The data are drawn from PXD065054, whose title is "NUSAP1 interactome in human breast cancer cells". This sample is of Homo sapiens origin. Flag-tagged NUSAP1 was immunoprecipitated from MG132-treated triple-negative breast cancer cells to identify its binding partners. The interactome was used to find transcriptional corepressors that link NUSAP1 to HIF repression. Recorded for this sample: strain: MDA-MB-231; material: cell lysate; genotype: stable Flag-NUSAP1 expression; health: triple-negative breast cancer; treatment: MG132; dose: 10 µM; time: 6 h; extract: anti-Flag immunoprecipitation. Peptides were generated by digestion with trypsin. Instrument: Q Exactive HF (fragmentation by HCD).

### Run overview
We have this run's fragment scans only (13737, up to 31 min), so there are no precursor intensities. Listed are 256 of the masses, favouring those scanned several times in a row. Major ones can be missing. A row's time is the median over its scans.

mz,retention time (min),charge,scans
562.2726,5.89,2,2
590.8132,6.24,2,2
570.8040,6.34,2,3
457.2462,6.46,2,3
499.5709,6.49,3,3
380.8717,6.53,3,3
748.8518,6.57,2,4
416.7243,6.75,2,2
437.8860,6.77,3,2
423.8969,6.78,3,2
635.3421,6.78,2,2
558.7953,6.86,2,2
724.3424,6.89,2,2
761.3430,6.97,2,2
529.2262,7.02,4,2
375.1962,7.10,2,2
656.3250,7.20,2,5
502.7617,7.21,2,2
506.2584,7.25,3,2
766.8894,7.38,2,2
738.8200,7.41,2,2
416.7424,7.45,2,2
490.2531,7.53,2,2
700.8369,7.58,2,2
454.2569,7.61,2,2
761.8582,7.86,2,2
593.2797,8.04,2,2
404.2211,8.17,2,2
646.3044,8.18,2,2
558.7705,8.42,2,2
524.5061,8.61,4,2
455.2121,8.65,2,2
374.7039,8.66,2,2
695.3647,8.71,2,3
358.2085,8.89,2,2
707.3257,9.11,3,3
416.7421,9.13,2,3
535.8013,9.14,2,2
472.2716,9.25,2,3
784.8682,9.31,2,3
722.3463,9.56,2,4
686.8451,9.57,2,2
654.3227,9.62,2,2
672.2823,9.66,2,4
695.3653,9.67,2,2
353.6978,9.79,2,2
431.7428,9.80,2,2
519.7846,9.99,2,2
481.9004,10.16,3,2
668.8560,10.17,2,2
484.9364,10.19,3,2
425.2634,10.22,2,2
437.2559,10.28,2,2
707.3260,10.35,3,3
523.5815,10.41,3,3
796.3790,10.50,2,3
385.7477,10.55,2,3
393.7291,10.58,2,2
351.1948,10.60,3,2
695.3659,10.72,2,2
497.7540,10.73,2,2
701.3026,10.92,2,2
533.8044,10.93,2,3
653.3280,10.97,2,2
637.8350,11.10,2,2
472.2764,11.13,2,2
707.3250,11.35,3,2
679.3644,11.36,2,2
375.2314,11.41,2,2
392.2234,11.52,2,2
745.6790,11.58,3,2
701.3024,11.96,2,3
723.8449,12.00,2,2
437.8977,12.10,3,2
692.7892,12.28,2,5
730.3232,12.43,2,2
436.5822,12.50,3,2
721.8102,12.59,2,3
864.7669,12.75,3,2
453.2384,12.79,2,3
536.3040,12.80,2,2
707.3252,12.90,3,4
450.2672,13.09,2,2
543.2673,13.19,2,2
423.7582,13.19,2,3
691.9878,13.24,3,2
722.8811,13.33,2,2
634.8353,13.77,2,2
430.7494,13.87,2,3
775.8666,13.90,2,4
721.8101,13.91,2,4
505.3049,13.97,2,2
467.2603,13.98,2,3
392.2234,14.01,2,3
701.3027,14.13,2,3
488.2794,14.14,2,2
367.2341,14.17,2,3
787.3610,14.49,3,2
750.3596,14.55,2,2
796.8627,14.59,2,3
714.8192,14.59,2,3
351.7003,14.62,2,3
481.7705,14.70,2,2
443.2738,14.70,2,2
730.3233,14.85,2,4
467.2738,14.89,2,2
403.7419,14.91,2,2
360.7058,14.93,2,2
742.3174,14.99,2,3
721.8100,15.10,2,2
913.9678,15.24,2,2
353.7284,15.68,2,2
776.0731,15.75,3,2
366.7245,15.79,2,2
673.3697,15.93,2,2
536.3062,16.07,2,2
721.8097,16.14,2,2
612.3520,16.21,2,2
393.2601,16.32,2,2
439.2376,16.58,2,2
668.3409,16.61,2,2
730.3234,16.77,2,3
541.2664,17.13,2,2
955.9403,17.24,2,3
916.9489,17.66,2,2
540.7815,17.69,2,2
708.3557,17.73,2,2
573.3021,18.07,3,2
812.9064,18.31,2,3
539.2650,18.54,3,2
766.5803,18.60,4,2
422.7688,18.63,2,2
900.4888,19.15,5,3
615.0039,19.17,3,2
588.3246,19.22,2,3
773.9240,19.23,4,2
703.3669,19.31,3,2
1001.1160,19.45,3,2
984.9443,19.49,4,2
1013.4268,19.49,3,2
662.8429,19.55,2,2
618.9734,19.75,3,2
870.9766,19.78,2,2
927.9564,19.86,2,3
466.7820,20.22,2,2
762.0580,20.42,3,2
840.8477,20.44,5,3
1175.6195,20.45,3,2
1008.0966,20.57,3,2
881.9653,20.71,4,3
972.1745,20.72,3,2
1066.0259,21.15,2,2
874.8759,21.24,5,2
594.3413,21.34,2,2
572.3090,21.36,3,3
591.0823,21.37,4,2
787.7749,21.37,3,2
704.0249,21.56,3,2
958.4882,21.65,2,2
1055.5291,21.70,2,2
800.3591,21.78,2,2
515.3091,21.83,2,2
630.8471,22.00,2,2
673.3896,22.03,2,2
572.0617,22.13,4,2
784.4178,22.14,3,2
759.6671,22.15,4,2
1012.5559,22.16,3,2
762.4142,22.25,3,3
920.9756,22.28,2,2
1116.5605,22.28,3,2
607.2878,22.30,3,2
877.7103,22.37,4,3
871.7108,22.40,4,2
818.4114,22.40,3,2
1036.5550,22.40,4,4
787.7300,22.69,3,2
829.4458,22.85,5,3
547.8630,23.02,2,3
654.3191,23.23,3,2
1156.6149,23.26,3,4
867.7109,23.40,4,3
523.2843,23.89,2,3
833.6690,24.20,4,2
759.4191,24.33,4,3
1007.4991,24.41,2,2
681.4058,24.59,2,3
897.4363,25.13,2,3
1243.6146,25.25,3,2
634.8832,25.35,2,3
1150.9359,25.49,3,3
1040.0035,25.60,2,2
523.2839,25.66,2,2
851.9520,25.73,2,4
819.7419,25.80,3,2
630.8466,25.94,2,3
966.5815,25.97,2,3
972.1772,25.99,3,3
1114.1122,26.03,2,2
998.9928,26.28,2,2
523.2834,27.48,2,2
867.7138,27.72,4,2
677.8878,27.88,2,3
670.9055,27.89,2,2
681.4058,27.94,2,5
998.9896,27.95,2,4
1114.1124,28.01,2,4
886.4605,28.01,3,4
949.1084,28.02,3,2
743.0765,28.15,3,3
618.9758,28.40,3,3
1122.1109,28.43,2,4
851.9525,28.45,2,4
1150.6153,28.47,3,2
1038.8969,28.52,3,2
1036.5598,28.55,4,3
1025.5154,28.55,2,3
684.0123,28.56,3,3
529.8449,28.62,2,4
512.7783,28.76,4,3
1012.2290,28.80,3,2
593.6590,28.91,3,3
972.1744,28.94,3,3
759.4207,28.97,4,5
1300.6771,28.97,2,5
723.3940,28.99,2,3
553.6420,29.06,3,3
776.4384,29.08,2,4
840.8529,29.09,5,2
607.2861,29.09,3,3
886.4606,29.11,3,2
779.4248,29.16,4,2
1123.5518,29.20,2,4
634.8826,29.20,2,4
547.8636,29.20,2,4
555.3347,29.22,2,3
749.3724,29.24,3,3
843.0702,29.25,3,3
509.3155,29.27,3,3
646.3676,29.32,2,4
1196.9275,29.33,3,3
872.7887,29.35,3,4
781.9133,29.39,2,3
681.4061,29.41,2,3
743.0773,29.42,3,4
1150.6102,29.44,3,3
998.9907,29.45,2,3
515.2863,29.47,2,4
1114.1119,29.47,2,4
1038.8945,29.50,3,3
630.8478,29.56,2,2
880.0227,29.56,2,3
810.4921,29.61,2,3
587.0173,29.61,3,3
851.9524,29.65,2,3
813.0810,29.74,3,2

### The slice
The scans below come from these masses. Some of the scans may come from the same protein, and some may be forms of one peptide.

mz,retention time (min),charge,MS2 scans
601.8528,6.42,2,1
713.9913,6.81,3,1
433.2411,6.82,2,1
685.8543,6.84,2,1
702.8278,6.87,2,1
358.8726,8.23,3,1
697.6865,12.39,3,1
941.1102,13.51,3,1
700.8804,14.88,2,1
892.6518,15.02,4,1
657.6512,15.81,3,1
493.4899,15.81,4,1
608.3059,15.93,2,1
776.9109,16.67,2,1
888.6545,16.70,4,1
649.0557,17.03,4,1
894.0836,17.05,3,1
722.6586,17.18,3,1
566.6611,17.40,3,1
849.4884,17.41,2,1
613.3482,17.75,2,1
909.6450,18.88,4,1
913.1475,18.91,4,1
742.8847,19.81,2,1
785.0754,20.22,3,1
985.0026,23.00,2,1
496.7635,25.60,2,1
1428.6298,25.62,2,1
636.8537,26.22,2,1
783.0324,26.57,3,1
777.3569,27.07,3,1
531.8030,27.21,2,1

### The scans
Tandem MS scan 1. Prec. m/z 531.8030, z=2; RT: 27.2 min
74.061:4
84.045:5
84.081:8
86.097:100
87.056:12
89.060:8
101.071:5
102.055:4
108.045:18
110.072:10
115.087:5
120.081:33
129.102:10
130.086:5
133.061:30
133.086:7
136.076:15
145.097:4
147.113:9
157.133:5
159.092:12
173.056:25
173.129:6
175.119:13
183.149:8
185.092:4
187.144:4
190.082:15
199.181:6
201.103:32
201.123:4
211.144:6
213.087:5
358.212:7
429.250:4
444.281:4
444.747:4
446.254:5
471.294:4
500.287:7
Interpreted peaks: 133.06 y1 +N | 190.08 y2 +G | 358.21 b3 +FPI | 173.06 y2-NH3 | 183.15 internal-PI-CO | 211.14 internal-PI | 429.25 internal-PIFA | 500.29 internal-PIFAA | 86.10 Imm-L/I | 87.06 Imm-N | 120.08 Imm-F
Match: FPIFAALLGN
Conf.: doubtful
Source protein: Constitutive coactivator of PPAR-gamma-like protein 1 (FAM120A, Q9NZB2) (or a close relative), if the peptide is right

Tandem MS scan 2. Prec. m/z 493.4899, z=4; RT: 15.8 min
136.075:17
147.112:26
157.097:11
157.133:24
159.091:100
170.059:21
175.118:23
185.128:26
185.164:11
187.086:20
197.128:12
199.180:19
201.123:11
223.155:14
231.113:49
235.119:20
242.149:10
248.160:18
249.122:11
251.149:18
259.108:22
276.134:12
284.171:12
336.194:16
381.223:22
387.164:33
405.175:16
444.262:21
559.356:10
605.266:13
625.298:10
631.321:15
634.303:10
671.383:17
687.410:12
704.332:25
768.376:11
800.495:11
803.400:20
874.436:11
Interpreted peaks: 147.11 y1 +K | 284.17 y2 +H | 381.22 y3 +P | 631.32 y5 +SY | 768.38 y6 +H | 634.30 y10++ | 405.18 b3 +EFQ | 704.33 b5 +LW | 625.30 y10-H2O++ | 259.11 b2-H2O | 387.16 b3-H2O | 249.12 a2 | 223.16 internal-LH-CO | 235.12 internal-PH | 242.15 internal-QL | 251.15 internal-LH | 276.13 internal-FQ | 136.08 Imm-Y | 159.09 Imm-W
Match: EFQLWEEQLHSYPHK
Conf.: confident
Source protein: YLP motif-containing protein 1 (YLPM1, P49750)

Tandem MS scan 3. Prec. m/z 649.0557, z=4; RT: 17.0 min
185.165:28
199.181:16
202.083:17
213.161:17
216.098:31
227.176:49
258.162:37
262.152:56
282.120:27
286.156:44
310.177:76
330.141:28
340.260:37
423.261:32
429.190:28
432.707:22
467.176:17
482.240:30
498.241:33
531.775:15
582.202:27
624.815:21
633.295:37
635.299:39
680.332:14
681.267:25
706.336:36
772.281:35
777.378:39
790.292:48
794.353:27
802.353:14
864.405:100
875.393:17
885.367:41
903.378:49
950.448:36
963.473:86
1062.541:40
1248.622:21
Interpreted peaks: no assignments
Match: no peptide assigned

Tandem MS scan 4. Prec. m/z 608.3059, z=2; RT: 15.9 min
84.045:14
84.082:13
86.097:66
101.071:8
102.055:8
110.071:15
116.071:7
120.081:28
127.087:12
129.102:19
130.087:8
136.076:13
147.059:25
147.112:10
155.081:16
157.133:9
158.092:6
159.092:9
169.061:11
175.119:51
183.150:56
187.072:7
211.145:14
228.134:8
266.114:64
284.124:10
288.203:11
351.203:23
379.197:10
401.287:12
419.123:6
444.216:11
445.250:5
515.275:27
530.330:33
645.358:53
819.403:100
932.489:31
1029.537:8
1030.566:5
Interpreted peaks: no assignments
Match: unidentified

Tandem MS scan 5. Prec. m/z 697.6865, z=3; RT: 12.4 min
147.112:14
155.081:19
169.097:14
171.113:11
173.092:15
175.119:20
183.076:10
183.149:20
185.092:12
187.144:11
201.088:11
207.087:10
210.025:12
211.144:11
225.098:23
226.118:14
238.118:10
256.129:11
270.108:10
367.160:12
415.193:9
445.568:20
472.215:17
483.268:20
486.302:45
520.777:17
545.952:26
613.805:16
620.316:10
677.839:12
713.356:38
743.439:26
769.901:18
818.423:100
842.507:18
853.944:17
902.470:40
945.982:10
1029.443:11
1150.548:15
Interpreted peaks: 175.12 y1 +R | 486.30 y4 +LPT | 520.78 y9++ | 613.81 y11++ +GE | 677.84 y12++ +Q | 713.36 y13++ +A | 769.90 y14++ +L | 818.42 y15++ +P | 853.94 y16++ +A | 902.47 y17++ +P | 945.98 y18++ +S | 201.09 b2 +EA | 183.08 b2-H2O | 270.11 b3-H2O | 367.16 b4-H2O | 173.09 a2 | 155.08 internal-PG | 169.10 internal-PA | 183.15 internal-PL-CO | 185.09 internal-SP | 211.14 internal-PL | 238.12 internal-ASP-H2O | 256.13 internal-ASP
Match: EASPAPLAQGEPGREDLPTR
Conf.: confident
Source protein: PHD and RING finger domain-containing protein 1 (PHRF1, Q9P1Y6)

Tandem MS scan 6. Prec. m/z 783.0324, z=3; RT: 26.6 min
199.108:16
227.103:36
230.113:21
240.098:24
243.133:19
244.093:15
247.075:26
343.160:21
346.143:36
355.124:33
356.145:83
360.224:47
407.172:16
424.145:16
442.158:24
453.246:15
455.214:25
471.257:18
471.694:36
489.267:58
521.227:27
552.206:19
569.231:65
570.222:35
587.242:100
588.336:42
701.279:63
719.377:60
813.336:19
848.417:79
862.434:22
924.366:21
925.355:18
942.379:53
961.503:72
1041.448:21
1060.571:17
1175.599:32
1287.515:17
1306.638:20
Interpreted peaks: 360.22 y3 +NVK | 489.27 y4 +E | 588.34 y5 +V | 719.38 y6 +M | 848.42 y7 +E | 961.50 y8 +L | 1060.57 y9 +V | 1175.60 y10 +D | 1306.64 y11 +M | 587.24 b5 | 813.34 b7 +PE | 942.38 b8 +E | 1041.45 b9 +V | 1287.52 b11 +MD | 471.26 y4-H2O | 240.10 b2-NH3 | 355.12 b3-NH3 | 442.16 b4-NH3 | 569.23 b5-H2O | 924.37 b8-H2O | 925.36 b8-NH3 | 199.11 internal-PE-CO | 227.10 internal-PE | 243.13 internal-LE | 244.09 internal-QD | 247.08 internal-MD | 343.16 internal-VEN | 346.14 internal-VMD | 356.15 internal-PEE | 455.21 internal-PEEV | 701.28 internal-PEEVMD
Match: QQDSQPEEVMDVLEMVENVK
Conf.: confident
Source protein: Pinin (PNN, Q9H307)

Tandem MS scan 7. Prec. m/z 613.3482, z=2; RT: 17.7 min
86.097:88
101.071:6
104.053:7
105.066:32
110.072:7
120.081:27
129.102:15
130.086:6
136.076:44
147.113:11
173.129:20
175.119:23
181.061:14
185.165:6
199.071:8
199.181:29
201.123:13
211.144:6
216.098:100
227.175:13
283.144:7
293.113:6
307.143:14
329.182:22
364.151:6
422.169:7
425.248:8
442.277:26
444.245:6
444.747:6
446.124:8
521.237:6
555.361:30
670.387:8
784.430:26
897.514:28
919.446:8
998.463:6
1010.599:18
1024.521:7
Interpreted peaks: 175.12 y1 +R | 784.43 y7 | 86.10 Imm-L/I | 101.07 Imm-Q
Match: LAKEVDPQGLR
Conf.: tentative
Source protein: Dynamin-2 (DNM2, P50570) (or a close relative), if the peptide is right

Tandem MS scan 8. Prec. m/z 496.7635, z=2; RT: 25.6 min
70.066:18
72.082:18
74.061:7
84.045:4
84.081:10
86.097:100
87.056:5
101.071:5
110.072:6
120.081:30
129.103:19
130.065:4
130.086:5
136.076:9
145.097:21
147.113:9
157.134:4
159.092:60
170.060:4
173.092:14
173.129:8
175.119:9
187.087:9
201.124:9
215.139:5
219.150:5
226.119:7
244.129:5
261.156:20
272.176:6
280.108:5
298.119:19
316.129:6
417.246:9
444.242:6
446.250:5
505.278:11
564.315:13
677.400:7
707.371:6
Interpreted peaks: 147.11 y1 +K | 261.16 y2 +N | 417.25 y4 +GV | 564.32 y5 +F | 677.40 y6 +L | 316.13 b2 +(ac)-SW | 129.10 y1-H2O | 130.09 y1-NH3 | 244.13 y2-NH3 | 298.12 b2-H2O | 72.08 Imm-V | 84.08 Imm-K-NH3 | 86.10 Imm-L/I | 87.06 Imm-N | 120.08 Imm-F | 159.09 Imm-W
Match: (ac)-SWLFGVNK
Conf.: confident
Source protein: ATPase family AAA domain-containing protein 3B (ATAD3B, Q5T9A4)

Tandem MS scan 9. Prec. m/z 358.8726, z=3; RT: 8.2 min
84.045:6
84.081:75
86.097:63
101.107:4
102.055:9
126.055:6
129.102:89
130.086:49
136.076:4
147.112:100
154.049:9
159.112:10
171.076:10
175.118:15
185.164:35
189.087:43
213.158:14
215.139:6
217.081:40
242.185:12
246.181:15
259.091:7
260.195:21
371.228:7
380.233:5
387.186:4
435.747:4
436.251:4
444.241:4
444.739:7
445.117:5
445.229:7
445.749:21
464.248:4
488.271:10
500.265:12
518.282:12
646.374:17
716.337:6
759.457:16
Interpreted peaks: 147.11 y1 +K | 260.20 y2 +L | 518.28 y4 +EE | 646.37 y5 +K | 759.46 y6 +L | 380.23 y6++ | 488.27 y8++ +SE | 129.10 y1-H2O | 130.09 y1-NH3 | 242.19 y2-H2O | 371.23 y3-H2O | 500.27 y4-H2O | 435.75 y7-H2O++ | 159.11 a2 | 189.09 internal-SE-CO | 217.08 internal-SE | 259.09 internal-EE | 387.19 internal-KEE | 84.05 Imm-E-H2O | 84.08 Imm-K-NH3 | 86.10 Imm-L/I | 101.11 Imm-K | 102.06 Imm-E | 436.25 y7-H2O++ isotope
Match: VSELKEELK
Conf.: confident
Source protein: Heterogeneous nuclear ribonucleoprotein U (HNRNPU, Q00839)

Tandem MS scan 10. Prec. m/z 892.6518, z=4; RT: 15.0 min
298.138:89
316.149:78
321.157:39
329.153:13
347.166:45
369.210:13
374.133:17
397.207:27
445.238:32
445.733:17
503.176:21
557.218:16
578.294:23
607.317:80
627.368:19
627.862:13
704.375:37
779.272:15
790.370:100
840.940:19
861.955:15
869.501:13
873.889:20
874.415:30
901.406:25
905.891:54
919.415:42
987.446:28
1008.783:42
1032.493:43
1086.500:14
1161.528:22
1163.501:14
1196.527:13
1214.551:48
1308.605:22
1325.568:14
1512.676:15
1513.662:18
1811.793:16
Interpreted peaks: 321.16 y2 +C(pam)K | 578.29 y4 +KE | 347.17 y5++ +D | 790.37 y6 +P | 919.42 y7 +E | 1032.49 y8 +I | 1161.53 y9 +E | 1308.61 y10 +F | 905.89 y14++ | 1512.68 y25++ | 1008.78 y25+++ | 316.15 b3 +VES | 901.41 y7-H2O | 873.89 y14-CH4SO++ | 298.14 b3-H2O | 397.21 b4-H2O | 374.13 internal-PEM(ox) | 503.18 internal-EPEM(ox) | 557.22 internal-PSENE
Match: VESVEPSENEASKELEPEM(ox)EFEIEPDKEC(pam)K
Conf.: tentative
Source protein: Pinin (PNN, Q9H307), if the peptide is right

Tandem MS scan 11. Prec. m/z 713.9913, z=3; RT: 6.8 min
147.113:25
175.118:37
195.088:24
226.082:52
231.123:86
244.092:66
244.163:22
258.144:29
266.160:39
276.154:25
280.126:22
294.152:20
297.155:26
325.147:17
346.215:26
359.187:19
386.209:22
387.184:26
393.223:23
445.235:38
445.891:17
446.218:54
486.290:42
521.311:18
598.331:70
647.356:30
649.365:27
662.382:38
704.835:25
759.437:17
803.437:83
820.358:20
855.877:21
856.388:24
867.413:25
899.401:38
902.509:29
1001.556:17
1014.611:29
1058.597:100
Interpreted peaks: 147.11 y1 +K | 276.15 y2 +E | 820.36 y13++ | 855.88 y14++ +A | 899.40 y15++ +S | 244.09 b2 +EN | 258.14 y2-H2O | 387.18 y3-H2O | 226.08 b2-H2O | 325.15 b3-H2O
Match: ENVSALDM(ox)EKESEEKEEK
Conf.: fairly confident
Source protein: Pinin (PNN, Q9H307)

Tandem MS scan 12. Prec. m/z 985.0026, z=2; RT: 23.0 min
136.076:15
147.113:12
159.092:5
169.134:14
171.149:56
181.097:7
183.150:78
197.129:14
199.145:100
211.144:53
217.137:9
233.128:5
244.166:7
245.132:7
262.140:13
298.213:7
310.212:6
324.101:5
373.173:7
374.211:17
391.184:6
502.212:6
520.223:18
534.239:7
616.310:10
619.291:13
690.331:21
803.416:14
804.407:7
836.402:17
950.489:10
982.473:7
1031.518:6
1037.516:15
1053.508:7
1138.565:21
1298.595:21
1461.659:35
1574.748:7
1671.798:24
Interpreted peaks: 147.11 y1 +K | 262.14 y2 +D | 391.18 y3 +E | 520.22 y4 +E | 619.29 y5 +V | 690.33 y6 +A | 803.42 y7 +L | 950.49 y8 +F | 1037.52 y9 +S | 1138.57 y10 +T | 1298.60 y11 +C(cam) | 1461.66 y12 +Y | 1574.75 y13 +I | 1671.80 y14 +P | 836.40 y14++ | 199.15 b2 +VV | 298.21 b3 +V | 373.17 y3-H2O | 502.21 y4-H2O | 171.15 a2 | 169.13 internal-VP-CO | 183.15 internal-PI-CO | 197.13 internal-VP | 211.14 internal-PI | 310.21 internal-VPI | 324.10 internal-YC(cam) | 374.21 internal-PIY | 534.24 internal-PIYC(cam) | 136.08 Imm-Y
Match: VVVPIYC(cam)TSFLAVEEDK
Conf.: confident
Source protein: Calcium homeostasis endoplasmic reticulum protein (CHERP, Q8IWX8)

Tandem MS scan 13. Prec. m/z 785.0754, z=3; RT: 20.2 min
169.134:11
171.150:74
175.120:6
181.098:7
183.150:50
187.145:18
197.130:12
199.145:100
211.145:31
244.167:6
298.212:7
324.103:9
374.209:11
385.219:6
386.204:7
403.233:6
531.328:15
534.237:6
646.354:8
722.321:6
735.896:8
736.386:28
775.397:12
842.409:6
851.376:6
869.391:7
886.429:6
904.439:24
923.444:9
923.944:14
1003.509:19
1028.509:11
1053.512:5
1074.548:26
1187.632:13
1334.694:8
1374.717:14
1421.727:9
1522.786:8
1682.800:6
Compared with scan 12, this peptide measures about 384.21 Da heavier. Shared peaks include scan 12's b2 and b3. Moved by the same mass: scan 12's y1 to 531.33 (y4 here), y2 to 646.35 (y5 here), y3 to 775.40 (y6 here), y4 to 904.44 (y7 here), y5 to 1003.51 (y8 here).
Interpreted peaks: 403.23 y3 +QQK | 531.33 y4 +K | 646.35 y5 +D | 775.40 y6 +E | 904.44 y7 +E | 1003.51 y8 +V | 1074.55 y9 +A | 1187.63 y10 +L | 1334.69 y11 +F | 1421.73 y12 +S | 1522.79 y13 +T | 1682.80 y14 +C(cam) | 923.44 y15++ +Y | 1028.51 y17++ +PI | 199.15 b2 +VV | 298.21 b3 +V | 385.22 y3-H2O | 386.20 y3-NH3 | 886.43 y7-H2O | 171.15 a2 | 169.13 internal-VP-CO | 183.15 internal-PI-CO | 197.13 internal-VP | 211.15 internal-PI | 324.10 internal-YC(cam) | 374.21 internal-PIY | 534.24 internal-PIYC(cam) | 722.32 internal-PIYC(cam)TS | 923.94 y15++ isotope
Match: VVVPIYC(cam)TSFLAVEEDKQQK
Conf.: confident
Source protein: Calcium homeostasis endoplasmic reticulum protein (CHERP, Q8IWX8)

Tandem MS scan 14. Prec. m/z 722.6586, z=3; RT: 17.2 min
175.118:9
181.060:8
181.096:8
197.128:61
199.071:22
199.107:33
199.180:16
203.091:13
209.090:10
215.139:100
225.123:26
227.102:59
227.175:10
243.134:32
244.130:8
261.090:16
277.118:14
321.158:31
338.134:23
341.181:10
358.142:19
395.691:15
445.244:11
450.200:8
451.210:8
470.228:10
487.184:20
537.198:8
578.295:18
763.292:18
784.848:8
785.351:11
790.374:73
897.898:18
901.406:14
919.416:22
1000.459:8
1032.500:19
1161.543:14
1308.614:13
Interpreted peaks: 321.16 y2 +C(pam)K | 450.20 y3 +E | 578.30 y4 +K | 790.37 y6 +PD | 395.69 y6++ | 919.42 y7 +E | 1032.50 y8 +I | 1161.54 y9 +E | 1308.61 y10 +F | 784.85 y12++ +ME | 897.90 y14++ +PE | 243.13 b2 +EL | 901.41 y7-H2O | 451.21 y7-H2O++ | 225.12 b2-H2O | 215.14 a2 | 199.11 internal-EP-CO | 209.09 internal-EP-H2O | 227.10 internal-EP | 244.13 internal-DK | 261.09 internal-EM | 277.12 internal-EF | 341.18 internal-PDK | 358.14 internal-PEM | 487.18 internal-EPEM | 537.20 internal-EMEF | 763.29 internal-PEMEFE | 785.35 y12++ isotope
Match: ELEPEMEFEIEPDKEC(pam)K
Conf.: leaning
Source protein: Pinin (PNN, Q9H307), if the peptide is right

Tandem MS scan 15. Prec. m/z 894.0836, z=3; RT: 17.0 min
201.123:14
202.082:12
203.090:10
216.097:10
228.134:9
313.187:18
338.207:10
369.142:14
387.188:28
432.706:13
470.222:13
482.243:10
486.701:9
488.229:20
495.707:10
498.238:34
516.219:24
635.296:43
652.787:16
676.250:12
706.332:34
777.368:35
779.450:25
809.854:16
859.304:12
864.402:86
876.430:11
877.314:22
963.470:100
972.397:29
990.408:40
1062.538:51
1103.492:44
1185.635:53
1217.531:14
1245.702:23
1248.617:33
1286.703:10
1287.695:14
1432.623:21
Interpreted peaks: no assignments
Match: not identified

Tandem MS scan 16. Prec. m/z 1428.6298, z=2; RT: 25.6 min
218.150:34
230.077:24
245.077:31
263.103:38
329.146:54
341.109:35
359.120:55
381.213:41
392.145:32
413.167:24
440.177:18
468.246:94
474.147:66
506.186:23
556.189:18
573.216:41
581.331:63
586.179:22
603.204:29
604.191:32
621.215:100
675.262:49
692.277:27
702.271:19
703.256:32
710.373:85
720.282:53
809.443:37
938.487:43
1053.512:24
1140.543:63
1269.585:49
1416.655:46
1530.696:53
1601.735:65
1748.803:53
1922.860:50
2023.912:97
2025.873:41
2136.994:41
Interpreted peaks: no assignments
Match: unassigned

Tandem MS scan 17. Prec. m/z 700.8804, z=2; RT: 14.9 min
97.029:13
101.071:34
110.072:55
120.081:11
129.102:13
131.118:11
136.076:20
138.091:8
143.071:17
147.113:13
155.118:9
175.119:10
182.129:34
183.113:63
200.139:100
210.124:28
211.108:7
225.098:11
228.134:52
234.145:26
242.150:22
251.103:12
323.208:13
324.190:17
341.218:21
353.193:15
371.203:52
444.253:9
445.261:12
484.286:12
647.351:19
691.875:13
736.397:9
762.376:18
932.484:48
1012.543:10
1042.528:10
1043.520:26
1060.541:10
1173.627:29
Interpreted peaks: 147.11 y1 +K | 234.15 y2 +S | 371.20 y3 +H | 484.29 y4 +L | 647.35 y5 +Y | 762.38 y6 +D | 932.48 y8 +GL | 1060.54 y9 +Q | 1173.63 y10 +L | 228.13 b2 +QV | 341.22 b3 +L | 129.10 y1-H2O | 353.19 y3-H2O | 1042.53 y9-H2O | 1043.52 y9-NH3 | 210.12 b2-H2O | 211.11 b2-NH3 | 323.21 b3-H2O | 324.19 b3-NH3 | 736.40 b7-H2O | 1012.54 b9-H2O | 101.07 a1 | 200.14 a2 | 691.88 p-H2O++ | 225.10 internal-HS | 242.15 internal-LQ | 110.07 Imm-H | 136.08 Imm-Y
Match: QVLQGLDYLHSK
Conf.: confident
Source protein: SRSF protein kinase 2 (SRPK2, P78362)

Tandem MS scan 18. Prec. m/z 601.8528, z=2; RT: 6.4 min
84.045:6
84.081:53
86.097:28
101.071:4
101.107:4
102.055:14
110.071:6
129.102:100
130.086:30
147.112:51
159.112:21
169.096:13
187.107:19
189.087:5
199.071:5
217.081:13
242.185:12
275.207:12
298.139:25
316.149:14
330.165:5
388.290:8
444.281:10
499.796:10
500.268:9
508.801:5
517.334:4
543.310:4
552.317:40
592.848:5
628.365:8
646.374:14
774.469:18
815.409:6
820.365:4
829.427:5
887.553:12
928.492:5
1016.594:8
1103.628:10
Relative to scan 9, the neutral mass is about 128.10 Da heavier. Shared peaks include that scan's y1. Moved by the same mass, divided by the ion's charge: that scan's y2 to 388.29 (y3 here), y4 to 646.37 (y5 here), y5 to 774.47 (y6 here), y6 to 887.55 (y7 here), y6++ to 444.28 (y7++ here).
Interpreted peaks: 147.11 y1 +K | 275.21 y2 +K | 388.29 y3 +L | 517.33 y4 +E | 646.37 y5 +E | 774.47 y6 +K | 887.55 y7 +L | 444.28 y7++ | 1016.59 y8 +E | 508.80 y8++ | 1103.63 y9 +S | 552.32 y9++ | 187.11 b2 +VS | 316.15 b3 +E | 815.41 b7 | 928.49 b8 +L | 129.10 y1-H2O | 130.09 y1-NH3 | 628.37 y5-H2O | 499.80 y8-H2O++ | 543.31 y9-H2O++ | 169.10 b2-H2O | 298.14 b3-H2O | 159.11 a2 | 592.85 p-H2O++ | 189.09 internal-SE-CO | 199.07 internal-SE-H2O | 217.08 internal-SE | 242.19 internal-LK | 330.17 internal-SEL | 500.27 internal-ELKE | 84.05 Imm-E-H2O | 84.08 Imm-K-NH3 | 86.10 Imm-L/I | 101.11 Imm-K | 102.06 Imm-E
Match: VSELKEELKK
Conf.: confident
Source protein: Heterogeneous nuclear ribonucleoprotein U (HNRNPU, Q00839)

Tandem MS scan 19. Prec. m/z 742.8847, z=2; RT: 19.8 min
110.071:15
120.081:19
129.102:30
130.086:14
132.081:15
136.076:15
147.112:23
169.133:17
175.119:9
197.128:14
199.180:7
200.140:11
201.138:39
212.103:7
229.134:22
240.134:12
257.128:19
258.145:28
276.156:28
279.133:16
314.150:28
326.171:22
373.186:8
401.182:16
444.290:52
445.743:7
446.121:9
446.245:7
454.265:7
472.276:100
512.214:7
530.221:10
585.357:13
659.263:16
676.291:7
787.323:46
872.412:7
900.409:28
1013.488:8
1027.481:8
Interpreted peaks: 147.11 y1 +K | 900.41 y7 | 1013.49 y8 +I | 258.15 b2 +KE | 472.28 b4 +IT | 585.36 b5 +I | 129.10 y1-H2O | 130.09 y1-NH3 | 240.13 b2-H2O | 454.27 b4-H2O | 110.07 Imm-H
Match: KEITIRGEHC(cam)NK
Conf.: fairly confident
Source protein: Isoform 2 of Vascular endothelial growth factor receptor 1 (FLT1, P17948-2)

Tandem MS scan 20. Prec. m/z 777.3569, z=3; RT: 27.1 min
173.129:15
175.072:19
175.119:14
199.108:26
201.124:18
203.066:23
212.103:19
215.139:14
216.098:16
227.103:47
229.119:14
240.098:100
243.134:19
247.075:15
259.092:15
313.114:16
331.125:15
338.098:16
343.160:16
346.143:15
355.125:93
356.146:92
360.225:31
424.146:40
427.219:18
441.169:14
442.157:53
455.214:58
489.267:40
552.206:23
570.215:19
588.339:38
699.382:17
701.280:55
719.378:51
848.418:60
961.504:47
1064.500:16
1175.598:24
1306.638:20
Compared with scan 6, this peptide measures about 17.03 Da lighter. Recurring here: that scan's y3, y4, y5, y6, y7, y8, y10 and y11. Moved by the same mass: that scan's b5 to 570.22.
Interpreted peaks: 360.23 y3 +NVK | 489.27 y4 +E | 588.34 y5 +V | 719.38 y6 +M | 848.42 y7 +E | 961.50 y8 +L | 1175.60 y10 +DV | 1306.64 y11 +M | 240.10 b2 +(pyro)-QQ | 355.13 b3 +D | 442.16 b4 +S | 570.22 b5 +Q | 338.10 b3-NH3 | 424.15 b4-H2O | 552.21 b5-H2O | 212.10 a2 | 175.07 internal-DS-CO | 199.11 internal-PE-CO | 201.12 internal-EV-CO | 203.07 internal-DS | 215.14 internal-LE-CO | 216.10 internal-SQ | 227.10 internal-PE | 229.12 internal-EV | 243.13 internal-LE | 247.08 internal-MD | 259.09 internal-EE | 313.11 internal-QDS-H2O | 331.13 internal-QDS | 343.16 internal-VEN | 346.14 internal-VMD | 356.15 internal-PEE | 455.21 internal-PEEV | 701.28 internal-PEEVMD
Match: (pyro)-QQDSQPEEVMDVLEMVENVK
Conf.: confident
Source protein: Pinin (PNN, Q9H307)

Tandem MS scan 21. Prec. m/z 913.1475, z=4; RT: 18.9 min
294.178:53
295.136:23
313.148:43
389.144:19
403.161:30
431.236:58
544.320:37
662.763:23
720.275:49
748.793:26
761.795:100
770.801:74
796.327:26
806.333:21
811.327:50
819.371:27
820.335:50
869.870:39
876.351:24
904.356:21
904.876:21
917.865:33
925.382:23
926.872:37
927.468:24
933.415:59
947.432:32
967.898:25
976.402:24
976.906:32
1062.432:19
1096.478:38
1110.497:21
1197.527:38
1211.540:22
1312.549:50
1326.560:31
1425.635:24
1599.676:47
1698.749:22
Interpreted peaks: no assignments
Match: unidentified

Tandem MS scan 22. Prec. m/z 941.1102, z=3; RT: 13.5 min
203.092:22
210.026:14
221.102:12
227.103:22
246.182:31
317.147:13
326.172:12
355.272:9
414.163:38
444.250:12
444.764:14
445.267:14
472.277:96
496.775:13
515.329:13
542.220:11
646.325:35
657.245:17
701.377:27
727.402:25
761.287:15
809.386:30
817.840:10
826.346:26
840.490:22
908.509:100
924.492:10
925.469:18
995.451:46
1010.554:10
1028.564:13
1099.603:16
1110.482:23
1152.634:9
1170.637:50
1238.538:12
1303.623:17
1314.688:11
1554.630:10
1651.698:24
Interpreted peaks: 246.18 y2 +VK | 472.28 y4 +PE | 646.33 y5 +C(pam) | 809.39 y6 +Y | 995.45 y8 +GE | 1110.48 y9 +D | 1238.54 y10 +Q | 1554.63 y13 +SND | 1651.70 y14 +P | 826.35 y14++ | 355.27 b3 +KII | 727.40 b6 +EEN | 840.49 b7 +I | 1028.56 b9 +TS | 1099.60 b10 +A | 1170.64 b11 +A | 817.84 y14-NH3++ | 1010.55 b9-H2O | 1152.63 b11-H2O | 227.10 internal-PE | 326.17 internal-PEV | 414.16 internal-PSND | 542.22 internal-PSNDQ | 657.25 internal-PSNDQD
Match: KIIEENITSAAPSNDQDGEYC(pam)PEVK
Conf.: fairly confident
Source protein: SRSF protein kinase 2 (SRPK2, P78362)

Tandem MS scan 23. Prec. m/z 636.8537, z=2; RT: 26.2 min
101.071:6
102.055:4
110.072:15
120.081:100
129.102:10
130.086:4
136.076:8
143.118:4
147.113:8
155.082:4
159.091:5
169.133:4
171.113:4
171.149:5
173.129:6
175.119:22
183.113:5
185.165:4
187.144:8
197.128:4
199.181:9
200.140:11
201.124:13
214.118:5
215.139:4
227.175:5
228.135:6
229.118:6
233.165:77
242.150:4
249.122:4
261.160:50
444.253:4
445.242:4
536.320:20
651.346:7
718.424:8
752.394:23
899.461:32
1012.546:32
Interpreted peaks: 175.12 y1 +R | 536.32 y4 +TFL | 651.35 y5 +D | 752.39 y6 +T | 899.46 y7 +F | 1012.55 y8 +L | 261.16 b2 +FL | 233.17 a2 | 199.18 internal-LL-CO | 227.18 internal-LL | 249.12 internal-FT | 120.08 Imm-F
Match: FLLFTDTFLR
Conf.: confident
Source protein: Endoribonuclease Dicer (DICER1, Q9UPY3)

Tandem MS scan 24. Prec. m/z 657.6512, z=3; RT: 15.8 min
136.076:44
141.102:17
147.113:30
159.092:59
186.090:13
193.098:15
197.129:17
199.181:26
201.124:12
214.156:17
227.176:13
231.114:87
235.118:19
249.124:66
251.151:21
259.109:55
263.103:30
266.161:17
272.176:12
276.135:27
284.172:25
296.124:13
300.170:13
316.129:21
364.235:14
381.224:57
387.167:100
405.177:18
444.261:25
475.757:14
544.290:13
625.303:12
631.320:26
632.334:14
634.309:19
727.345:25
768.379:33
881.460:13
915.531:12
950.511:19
The same neutral mass as scan 2, at another charge and at about the same time. The peaks in common include that scan's b3, y1, y2, y3, y5, y6 and y10++.
Interpreted peaks: 147.11 y1 +K | 284.17 y2 +H | 381.22 y3 +P | 544.29 y4 +Y | 631.32 y5 +S | 768.38 y6 +H | 881.46 y7 +L | 634.31 y10++ +EEQ | 727.35 y11++ +W | 405.18 b3 +EFQ | 266.16 y2-H2O | 625.30 y10-H2O++ | 259.11 b2-H2O | 387.17 b3-H2O | 249.12 a2 | 235.12 internal-PH | 251.15 internal-LH | 272.18 internal-LW-CO | 276.14 internal-FQ | 300.17 internal-LW | 316.13 internal-WE | 136.08 Imm-Y | 159.09 Imm-W
Match: EFQLWEEQLHSYPHK
Conf.: confident
Source protein: YLP motif-containing protein 1 (YLPM1, P49750)

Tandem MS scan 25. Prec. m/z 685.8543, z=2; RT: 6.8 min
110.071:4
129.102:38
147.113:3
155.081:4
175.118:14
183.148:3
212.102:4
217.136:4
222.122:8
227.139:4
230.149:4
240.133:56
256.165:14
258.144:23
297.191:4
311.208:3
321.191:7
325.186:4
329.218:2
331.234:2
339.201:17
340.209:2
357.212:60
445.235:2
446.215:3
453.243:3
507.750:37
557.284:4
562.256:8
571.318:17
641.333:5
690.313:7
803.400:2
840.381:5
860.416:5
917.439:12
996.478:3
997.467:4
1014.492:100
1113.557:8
Interpreted peaks: 175.12 y1 +R | 562.26 y5 | 690.31 y6 +Q | 803.40 y7 +L | 860.42 y8 +G | 917.44 y9 +G | 1014.49 y10 +P | 507.75 y10++ | 1113.56 y11 +V | 557.28 y11++ | 258.14 b2 +EK | 357.21 b3 +V | 996.48 y10-H2O | 997.47 y10-NH3 | 240.13 b2-H2O | 339.20 b3-H2O | 230.15 a2 | 329.22 a3 | 155.08 internal-PG | 212.10 internal-PGG | 325.19 internal-PGGL | 453.24 internal-PGGLQ
Match: EKVPGGLQGSQDR
Conf.: confident
Source protein: YLP motif-containing protein 1 (YLPM1, P49750)

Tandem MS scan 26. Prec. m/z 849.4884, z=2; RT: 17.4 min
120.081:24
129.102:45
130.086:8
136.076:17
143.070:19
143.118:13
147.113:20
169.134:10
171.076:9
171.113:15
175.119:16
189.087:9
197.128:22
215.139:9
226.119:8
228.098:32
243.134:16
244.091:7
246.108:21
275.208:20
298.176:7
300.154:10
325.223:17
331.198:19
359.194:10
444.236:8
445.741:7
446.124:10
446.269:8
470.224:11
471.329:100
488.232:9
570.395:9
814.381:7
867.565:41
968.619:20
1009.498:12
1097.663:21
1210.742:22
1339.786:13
Interpreted peaks: 147.11 y1 +K | 275.21 y2 +K | 471.33 y4 +PV | 570.40 y5 +V | 867.57 y8 +PSL | 968.62 y9 +T | 1097.66 y10 +E | 1210.74 y11 +L | 1339.79 y12 +E | 189.09 b2 +ST | 246.11 b3 +G | 359.19 b4 +L | 488.23 b5 +E | 129.10 y1-H2O | 130.09 y1-NH3 | 171.08 b2-H2O | 228.10 b3-H2O | 470.22 b5-H2O | 331.20 a4 | 143.12 internal-GL-CO | 169.13 internal-VP-CO | 171.11 internal-GL | 197.13 internal-VP | 215.14 internal-LE-CO | 243.13 internal-LE | 298.18 internal-PSL | 300.15 internal-GLE | 325.22 internal-PVK
Match: STGLELETPSLVPVKK
Conf.: confident
Source protein: Serine/threonine-protein phosphatase 1 regulatory subunit 10 (PPP1R10, Q96QC0)

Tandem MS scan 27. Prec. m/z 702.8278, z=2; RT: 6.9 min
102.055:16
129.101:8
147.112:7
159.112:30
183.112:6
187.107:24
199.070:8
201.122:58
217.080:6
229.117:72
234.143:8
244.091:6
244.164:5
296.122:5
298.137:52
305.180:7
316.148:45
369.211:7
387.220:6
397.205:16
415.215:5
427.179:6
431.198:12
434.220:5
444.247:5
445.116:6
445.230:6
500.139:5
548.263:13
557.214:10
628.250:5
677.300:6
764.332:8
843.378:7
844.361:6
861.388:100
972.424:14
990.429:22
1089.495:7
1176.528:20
Interpreted peaks: 147.11 y1 +K | 234.14 y2 +S | 305.18 y3 +A | 434.22 y4 +E | 548.26 y5 +N | 677.30 y6 +E | 764.33 y7 +S | 861.39 y8 +P | 431.20 y8++ | 990.43 y9 +E | 1089.50 y10 +V | 1176.53 y11 +S | 229.12 b2 +VE | 316.15 b3 +S | 415.22 b4 +V | 129.10 y1-H2O | 843.38 y8-H2O | 844.36 y8-NH3 | 972.42 y9-H2O | 298.14 b3-H2O | 397.21 b4-H2O | 201.12 a2 | 387.22 a4 | 159.11 internal-SV-CO | 187.11 internal-SV | 199.07 internal-ES-H2O | 217.08 internal-ES | 244.09 internal-EN | 557.21 internal-PSENE | 628.25 internal-PSENEA | 102.06 Imm-E
Match: VESVEPSENEASK
Conf.: confident
Source protein: Pinin (PNN, Q9H307)

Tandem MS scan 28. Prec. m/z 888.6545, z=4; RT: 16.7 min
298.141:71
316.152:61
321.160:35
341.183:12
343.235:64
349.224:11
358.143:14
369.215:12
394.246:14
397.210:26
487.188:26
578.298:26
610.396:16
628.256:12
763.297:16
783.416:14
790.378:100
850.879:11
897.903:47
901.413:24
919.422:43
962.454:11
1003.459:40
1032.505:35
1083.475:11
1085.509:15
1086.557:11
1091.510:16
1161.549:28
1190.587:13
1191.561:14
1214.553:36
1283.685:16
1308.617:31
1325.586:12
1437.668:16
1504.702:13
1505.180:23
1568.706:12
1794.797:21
Interpreted peaks: 321.16 y2 +C(pam)K | 578.30 y4 +KE | 790.38 y6 +PD | 919.42 y7 +E | 1032.51 y8 +I | 1161.55 y9 +E | 1308.62 y10 +F | 1437.67 y11 +E | 1568.71 y12 +M | 1794.80 y14 +PE | 897.90 y14++ | 1003.46 y25+++ | 316.15 b3 +VES | 901.41 y7-H2O | 298.14 b3-H2O | 397.21 b4-H2O | 341.18 internal-PDK | 358.14 internal-PEM | 487.19 internal-EPEM | 628.26 internal-PSENEA | 763.30 internal-PEMEFE
Match: VESVEPSENEASKELEPEMEFEIEPDKEC(pam)K
Conf.: tentative
Source protein: Pinin (PNN, Q9H307), if the peptide is right

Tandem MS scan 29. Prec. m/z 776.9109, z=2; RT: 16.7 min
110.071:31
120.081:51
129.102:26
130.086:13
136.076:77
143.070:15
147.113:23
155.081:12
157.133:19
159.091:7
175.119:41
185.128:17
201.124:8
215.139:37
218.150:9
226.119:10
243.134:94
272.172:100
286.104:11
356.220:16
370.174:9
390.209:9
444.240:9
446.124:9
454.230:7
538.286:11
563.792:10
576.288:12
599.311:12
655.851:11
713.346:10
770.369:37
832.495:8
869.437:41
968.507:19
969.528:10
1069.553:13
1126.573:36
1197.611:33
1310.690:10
Interpreted peaks: 175.12 y1 +R | 390.21 y4 +AGS | 576.29 y5 +W | 713.35 y6 +H | 770.37 y7 +G | 869.44 y8 +V | 968.51 y9 +V | 1069.55 y10 +T | 1126.57 y11 +G | 563.79 y11++ | 1197.61 y12 +A | 599.31 y12++ | 1310.69 y13 +I | 655.85 y13++ | 243.13 b2 +LE | 356.22 b3 +I | 215.14 a2 | 157.13 internal-IA-CO | 185.13 internal-IA | 201.12 internal-TV | 110.07 Imm-H | 159.09 Imm-W
Match: LEIAGTVVGHWAGSR
Conf.: fairly confident
Source protein: Constitutive coactivator of PPAR-gamma-like protein 1 (FAM120A, Q9NZB2)

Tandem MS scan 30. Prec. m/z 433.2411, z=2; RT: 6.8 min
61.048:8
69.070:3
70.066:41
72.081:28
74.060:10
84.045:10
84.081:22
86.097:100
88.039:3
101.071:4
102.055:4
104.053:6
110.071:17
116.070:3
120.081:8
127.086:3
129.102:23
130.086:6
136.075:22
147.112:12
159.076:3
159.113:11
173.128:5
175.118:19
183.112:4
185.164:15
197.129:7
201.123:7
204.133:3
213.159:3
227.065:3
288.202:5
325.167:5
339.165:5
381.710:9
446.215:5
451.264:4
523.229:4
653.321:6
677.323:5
Interpreted peaks: 175.12 y1 +R | 288.20 y2 +L | 451.26 y3 +Y | 653.32 y5 +SD | 213.16 b2 +VL | 185.16 a2 | 173.13 internal-LS-CO | 183.11 internal-LS-H2O | 201.12 internal-LS | 72.08 Imm-V | 86.10 Imm-L/I | 88.04 Imm-D | 136.08 Imm-Y
Match: VLSDYLR
Conf.: fairly confident
Source protein: Phosphoethanolamine/phosphocholine phosphatase (PHOSPHO1, Q8TCT1)

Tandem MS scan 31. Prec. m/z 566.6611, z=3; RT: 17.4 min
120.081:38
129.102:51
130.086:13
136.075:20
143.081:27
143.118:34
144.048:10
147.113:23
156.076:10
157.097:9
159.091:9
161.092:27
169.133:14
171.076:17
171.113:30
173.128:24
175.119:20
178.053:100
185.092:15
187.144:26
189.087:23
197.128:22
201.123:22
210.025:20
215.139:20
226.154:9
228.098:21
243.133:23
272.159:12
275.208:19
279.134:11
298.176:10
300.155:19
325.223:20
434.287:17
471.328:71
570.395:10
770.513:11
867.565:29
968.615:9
Same neutral mass as scan 26, at another charge and at about the same time. Recurring here: that scan's b2, y1, y2, y4, y5, y8 and y9.
Interpreted peaks: 147.11 y1 +K | 275.21 y2 +K | 471.33 y4 +PV | 570.40 y5 +V | 770.51 y7 +SL | 867.57 y8 +P | 434.29 y8++ | 968.62 y9 +T | 189.09 b2 +ST | 129.10 y1-H2O | 130.09 y1-NH3 | 171.08 b2-H2O | 228.10 b3-H2O | 161.09 a2 | 272.16 internal-TGL | 298.18 internal-PSL | 300.16 internal-GLE | 325.22 internal-PVK
Match: STGLELETPSLVPVKK
Conf.: confident
Source protein: Serine/threonine-protein phosphatase 1 regulatory subunit 10 (PPP1R10, Q96QC0)

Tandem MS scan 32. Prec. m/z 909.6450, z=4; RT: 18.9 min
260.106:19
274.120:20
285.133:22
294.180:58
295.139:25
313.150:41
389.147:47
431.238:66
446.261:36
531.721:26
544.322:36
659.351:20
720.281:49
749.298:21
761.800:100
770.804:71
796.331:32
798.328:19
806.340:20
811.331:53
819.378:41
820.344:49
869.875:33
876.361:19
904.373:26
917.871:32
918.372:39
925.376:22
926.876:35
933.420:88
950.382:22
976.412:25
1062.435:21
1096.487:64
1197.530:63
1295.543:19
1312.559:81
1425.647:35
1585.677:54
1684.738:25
Interpreted peaks: 294.18 y2 +FK | 431.24 y3 +H | 544.32 y4 +L | 659.35 y5 +D | 819.38 y6 +C(cam) | 933.42 y7 +N | 1096.49 y8 +Y | 1197.53 y9 +T | 1312.56 y10 +D | 1425.65 y11 +L | 1585.68 y12 +C(cam) | 1684.74 y13 +V | 313.15 b3 +SPQ | 876.36 b15++ | 926.88 b16++ +T | 976.41 b17++ +V | 1295.54 y10-NH3 | 295.14 b3-H2O | 917.87 b16-H2O++ | 918.37 b16-NH3++ | 260.11 internal-VC(cam) | 274.12 internal-C(cam)L | 285.13 internal-HF | 389.15 internal-C(cam)LD
Match: SPQPPVEEEDEHFDDTVVC(cam)LDTYNC(cam)DLHFK
Conf.: confident
Source protein: Heterogeneous nuclear ribonucleoprotein U (HNRNPU, Q00839)

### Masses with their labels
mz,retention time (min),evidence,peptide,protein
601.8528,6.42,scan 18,VSELKEELKK,HNRNPU
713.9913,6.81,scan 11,ENVSALDM(ox)EKESEEKEEK,PNN
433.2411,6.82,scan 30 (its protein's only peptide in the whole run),VLSDYLR,PHOSPHO1 (rests on one peptide)
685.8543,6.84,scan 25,EKVPGGLQGSQDR,YLPM1
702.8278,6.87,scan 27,VESVEPSENEASK,PNN
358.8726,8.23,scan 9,VSELKEELK,HNRNPU
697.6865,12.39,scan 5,EASPAPLAQGEPGREDLPTR,PHRF1
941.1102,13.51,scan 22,KIIEENITSAAPSNDQDGEYC(pam)PEVK,SRPK2
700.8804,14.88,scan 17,QVLQGLDYLHSK,SRPK2
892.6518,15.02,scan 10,VESVEPSENEASKELEPEM(ox)EFEIEPDKEC(pam)K (only a guess),"PNN, if the peptide is right"
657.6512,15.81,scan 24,EFQLWEEQLHSYPHK,YLPM1
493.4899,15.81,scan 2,EFQLWEEQLHSYPHK,YLPM1
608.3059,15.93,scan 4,unknown,-
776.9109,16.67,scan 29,LEIAGTVVGHWAGSR,FAM120A
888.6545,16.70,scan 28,VESVEPSENEASKELEPEMEFEIEPDKEC(pam)K (only a guess),"PNN, if the peptide is right"
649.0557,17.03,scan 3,unknown,-
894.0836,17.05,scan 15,unknown,-
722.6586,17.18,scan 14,ELEPEMEFEIEPDKEC(pam)K (uncertain),"PNN, if the peptide is right"
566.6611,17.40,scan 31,STGLELETPSLVPVKK,PPP1R10
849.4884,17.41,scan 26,STGLELETPSLVPVKK,PPP1R10
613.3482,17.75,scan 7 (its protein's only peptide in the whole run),LAKEVDPQGLR (uncertain),"DNM2 (or a close relative), if the peptide is right (rests on one peptide)"
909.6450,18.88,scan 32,SPQPPVEEEDEHFDDTVVC(cam)LDTYNC(cam)DLHFK,HNRNPU
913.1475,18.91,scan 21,unknown,-
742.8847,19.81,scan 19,KEITIRGEHC(cam)NK,FLT1
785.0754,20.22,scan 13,VVVPIYC(cam)TSFLAVEEDKQQK,CHERP
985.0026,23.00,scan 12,VVVPIYC(cam)TSFLAVEEDK,CHERP
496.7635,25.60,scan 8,(ac)-SWLFGVNK,ATAD3B
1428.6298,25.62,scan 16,unknown,-
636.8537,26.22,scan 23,FLLFTDTFLR,DICER1
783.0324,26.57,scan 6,QQDSQPEEVMDVLEMVENVK,PNN
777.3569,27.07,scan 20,(pyro)-QQDSQPEEVMDVLEMVENVK,PNN
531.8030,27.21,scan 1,FPIFAALLGN (only a guess),"FAM120A (or a close relative), if the peptide is right"

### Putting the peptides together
- Scans 2, 24 and 25: 2 peptides of YLP motif-containing protein 1 (YLPM1, P49750). These scans cover residues 458-472 and 1091-1103 of its 2146 residues.
- Scans 6, 11, 20 and 27: 3 peptides of Pinin (PNN, Q9H307). These scans cover residues 378-397, 411-423 and 447-464 of its 717 residues. Scans 10, 14 and 28 may belong here too.
- Scans 9, 18 and 32: 3 peptides of Heterogeneous nuclear ribonucleoprotein U (HNRNPU, Q00839). These scans cover residues 13-22 and 271-300 of its 825 residues.
- Scans 12 and 13: 2 peptides of Calcium homeostasis endoplasmic reticulum protein (CHERP, Q8IWX8). These scans cover residues 240-259 of its 916 residues.
- Scans 17 and 22: 2 peptides of SRSF protein kinase 2 (SRPK2, P78362). These scans cover residues 196-207 and 300-324 of its 688 residues.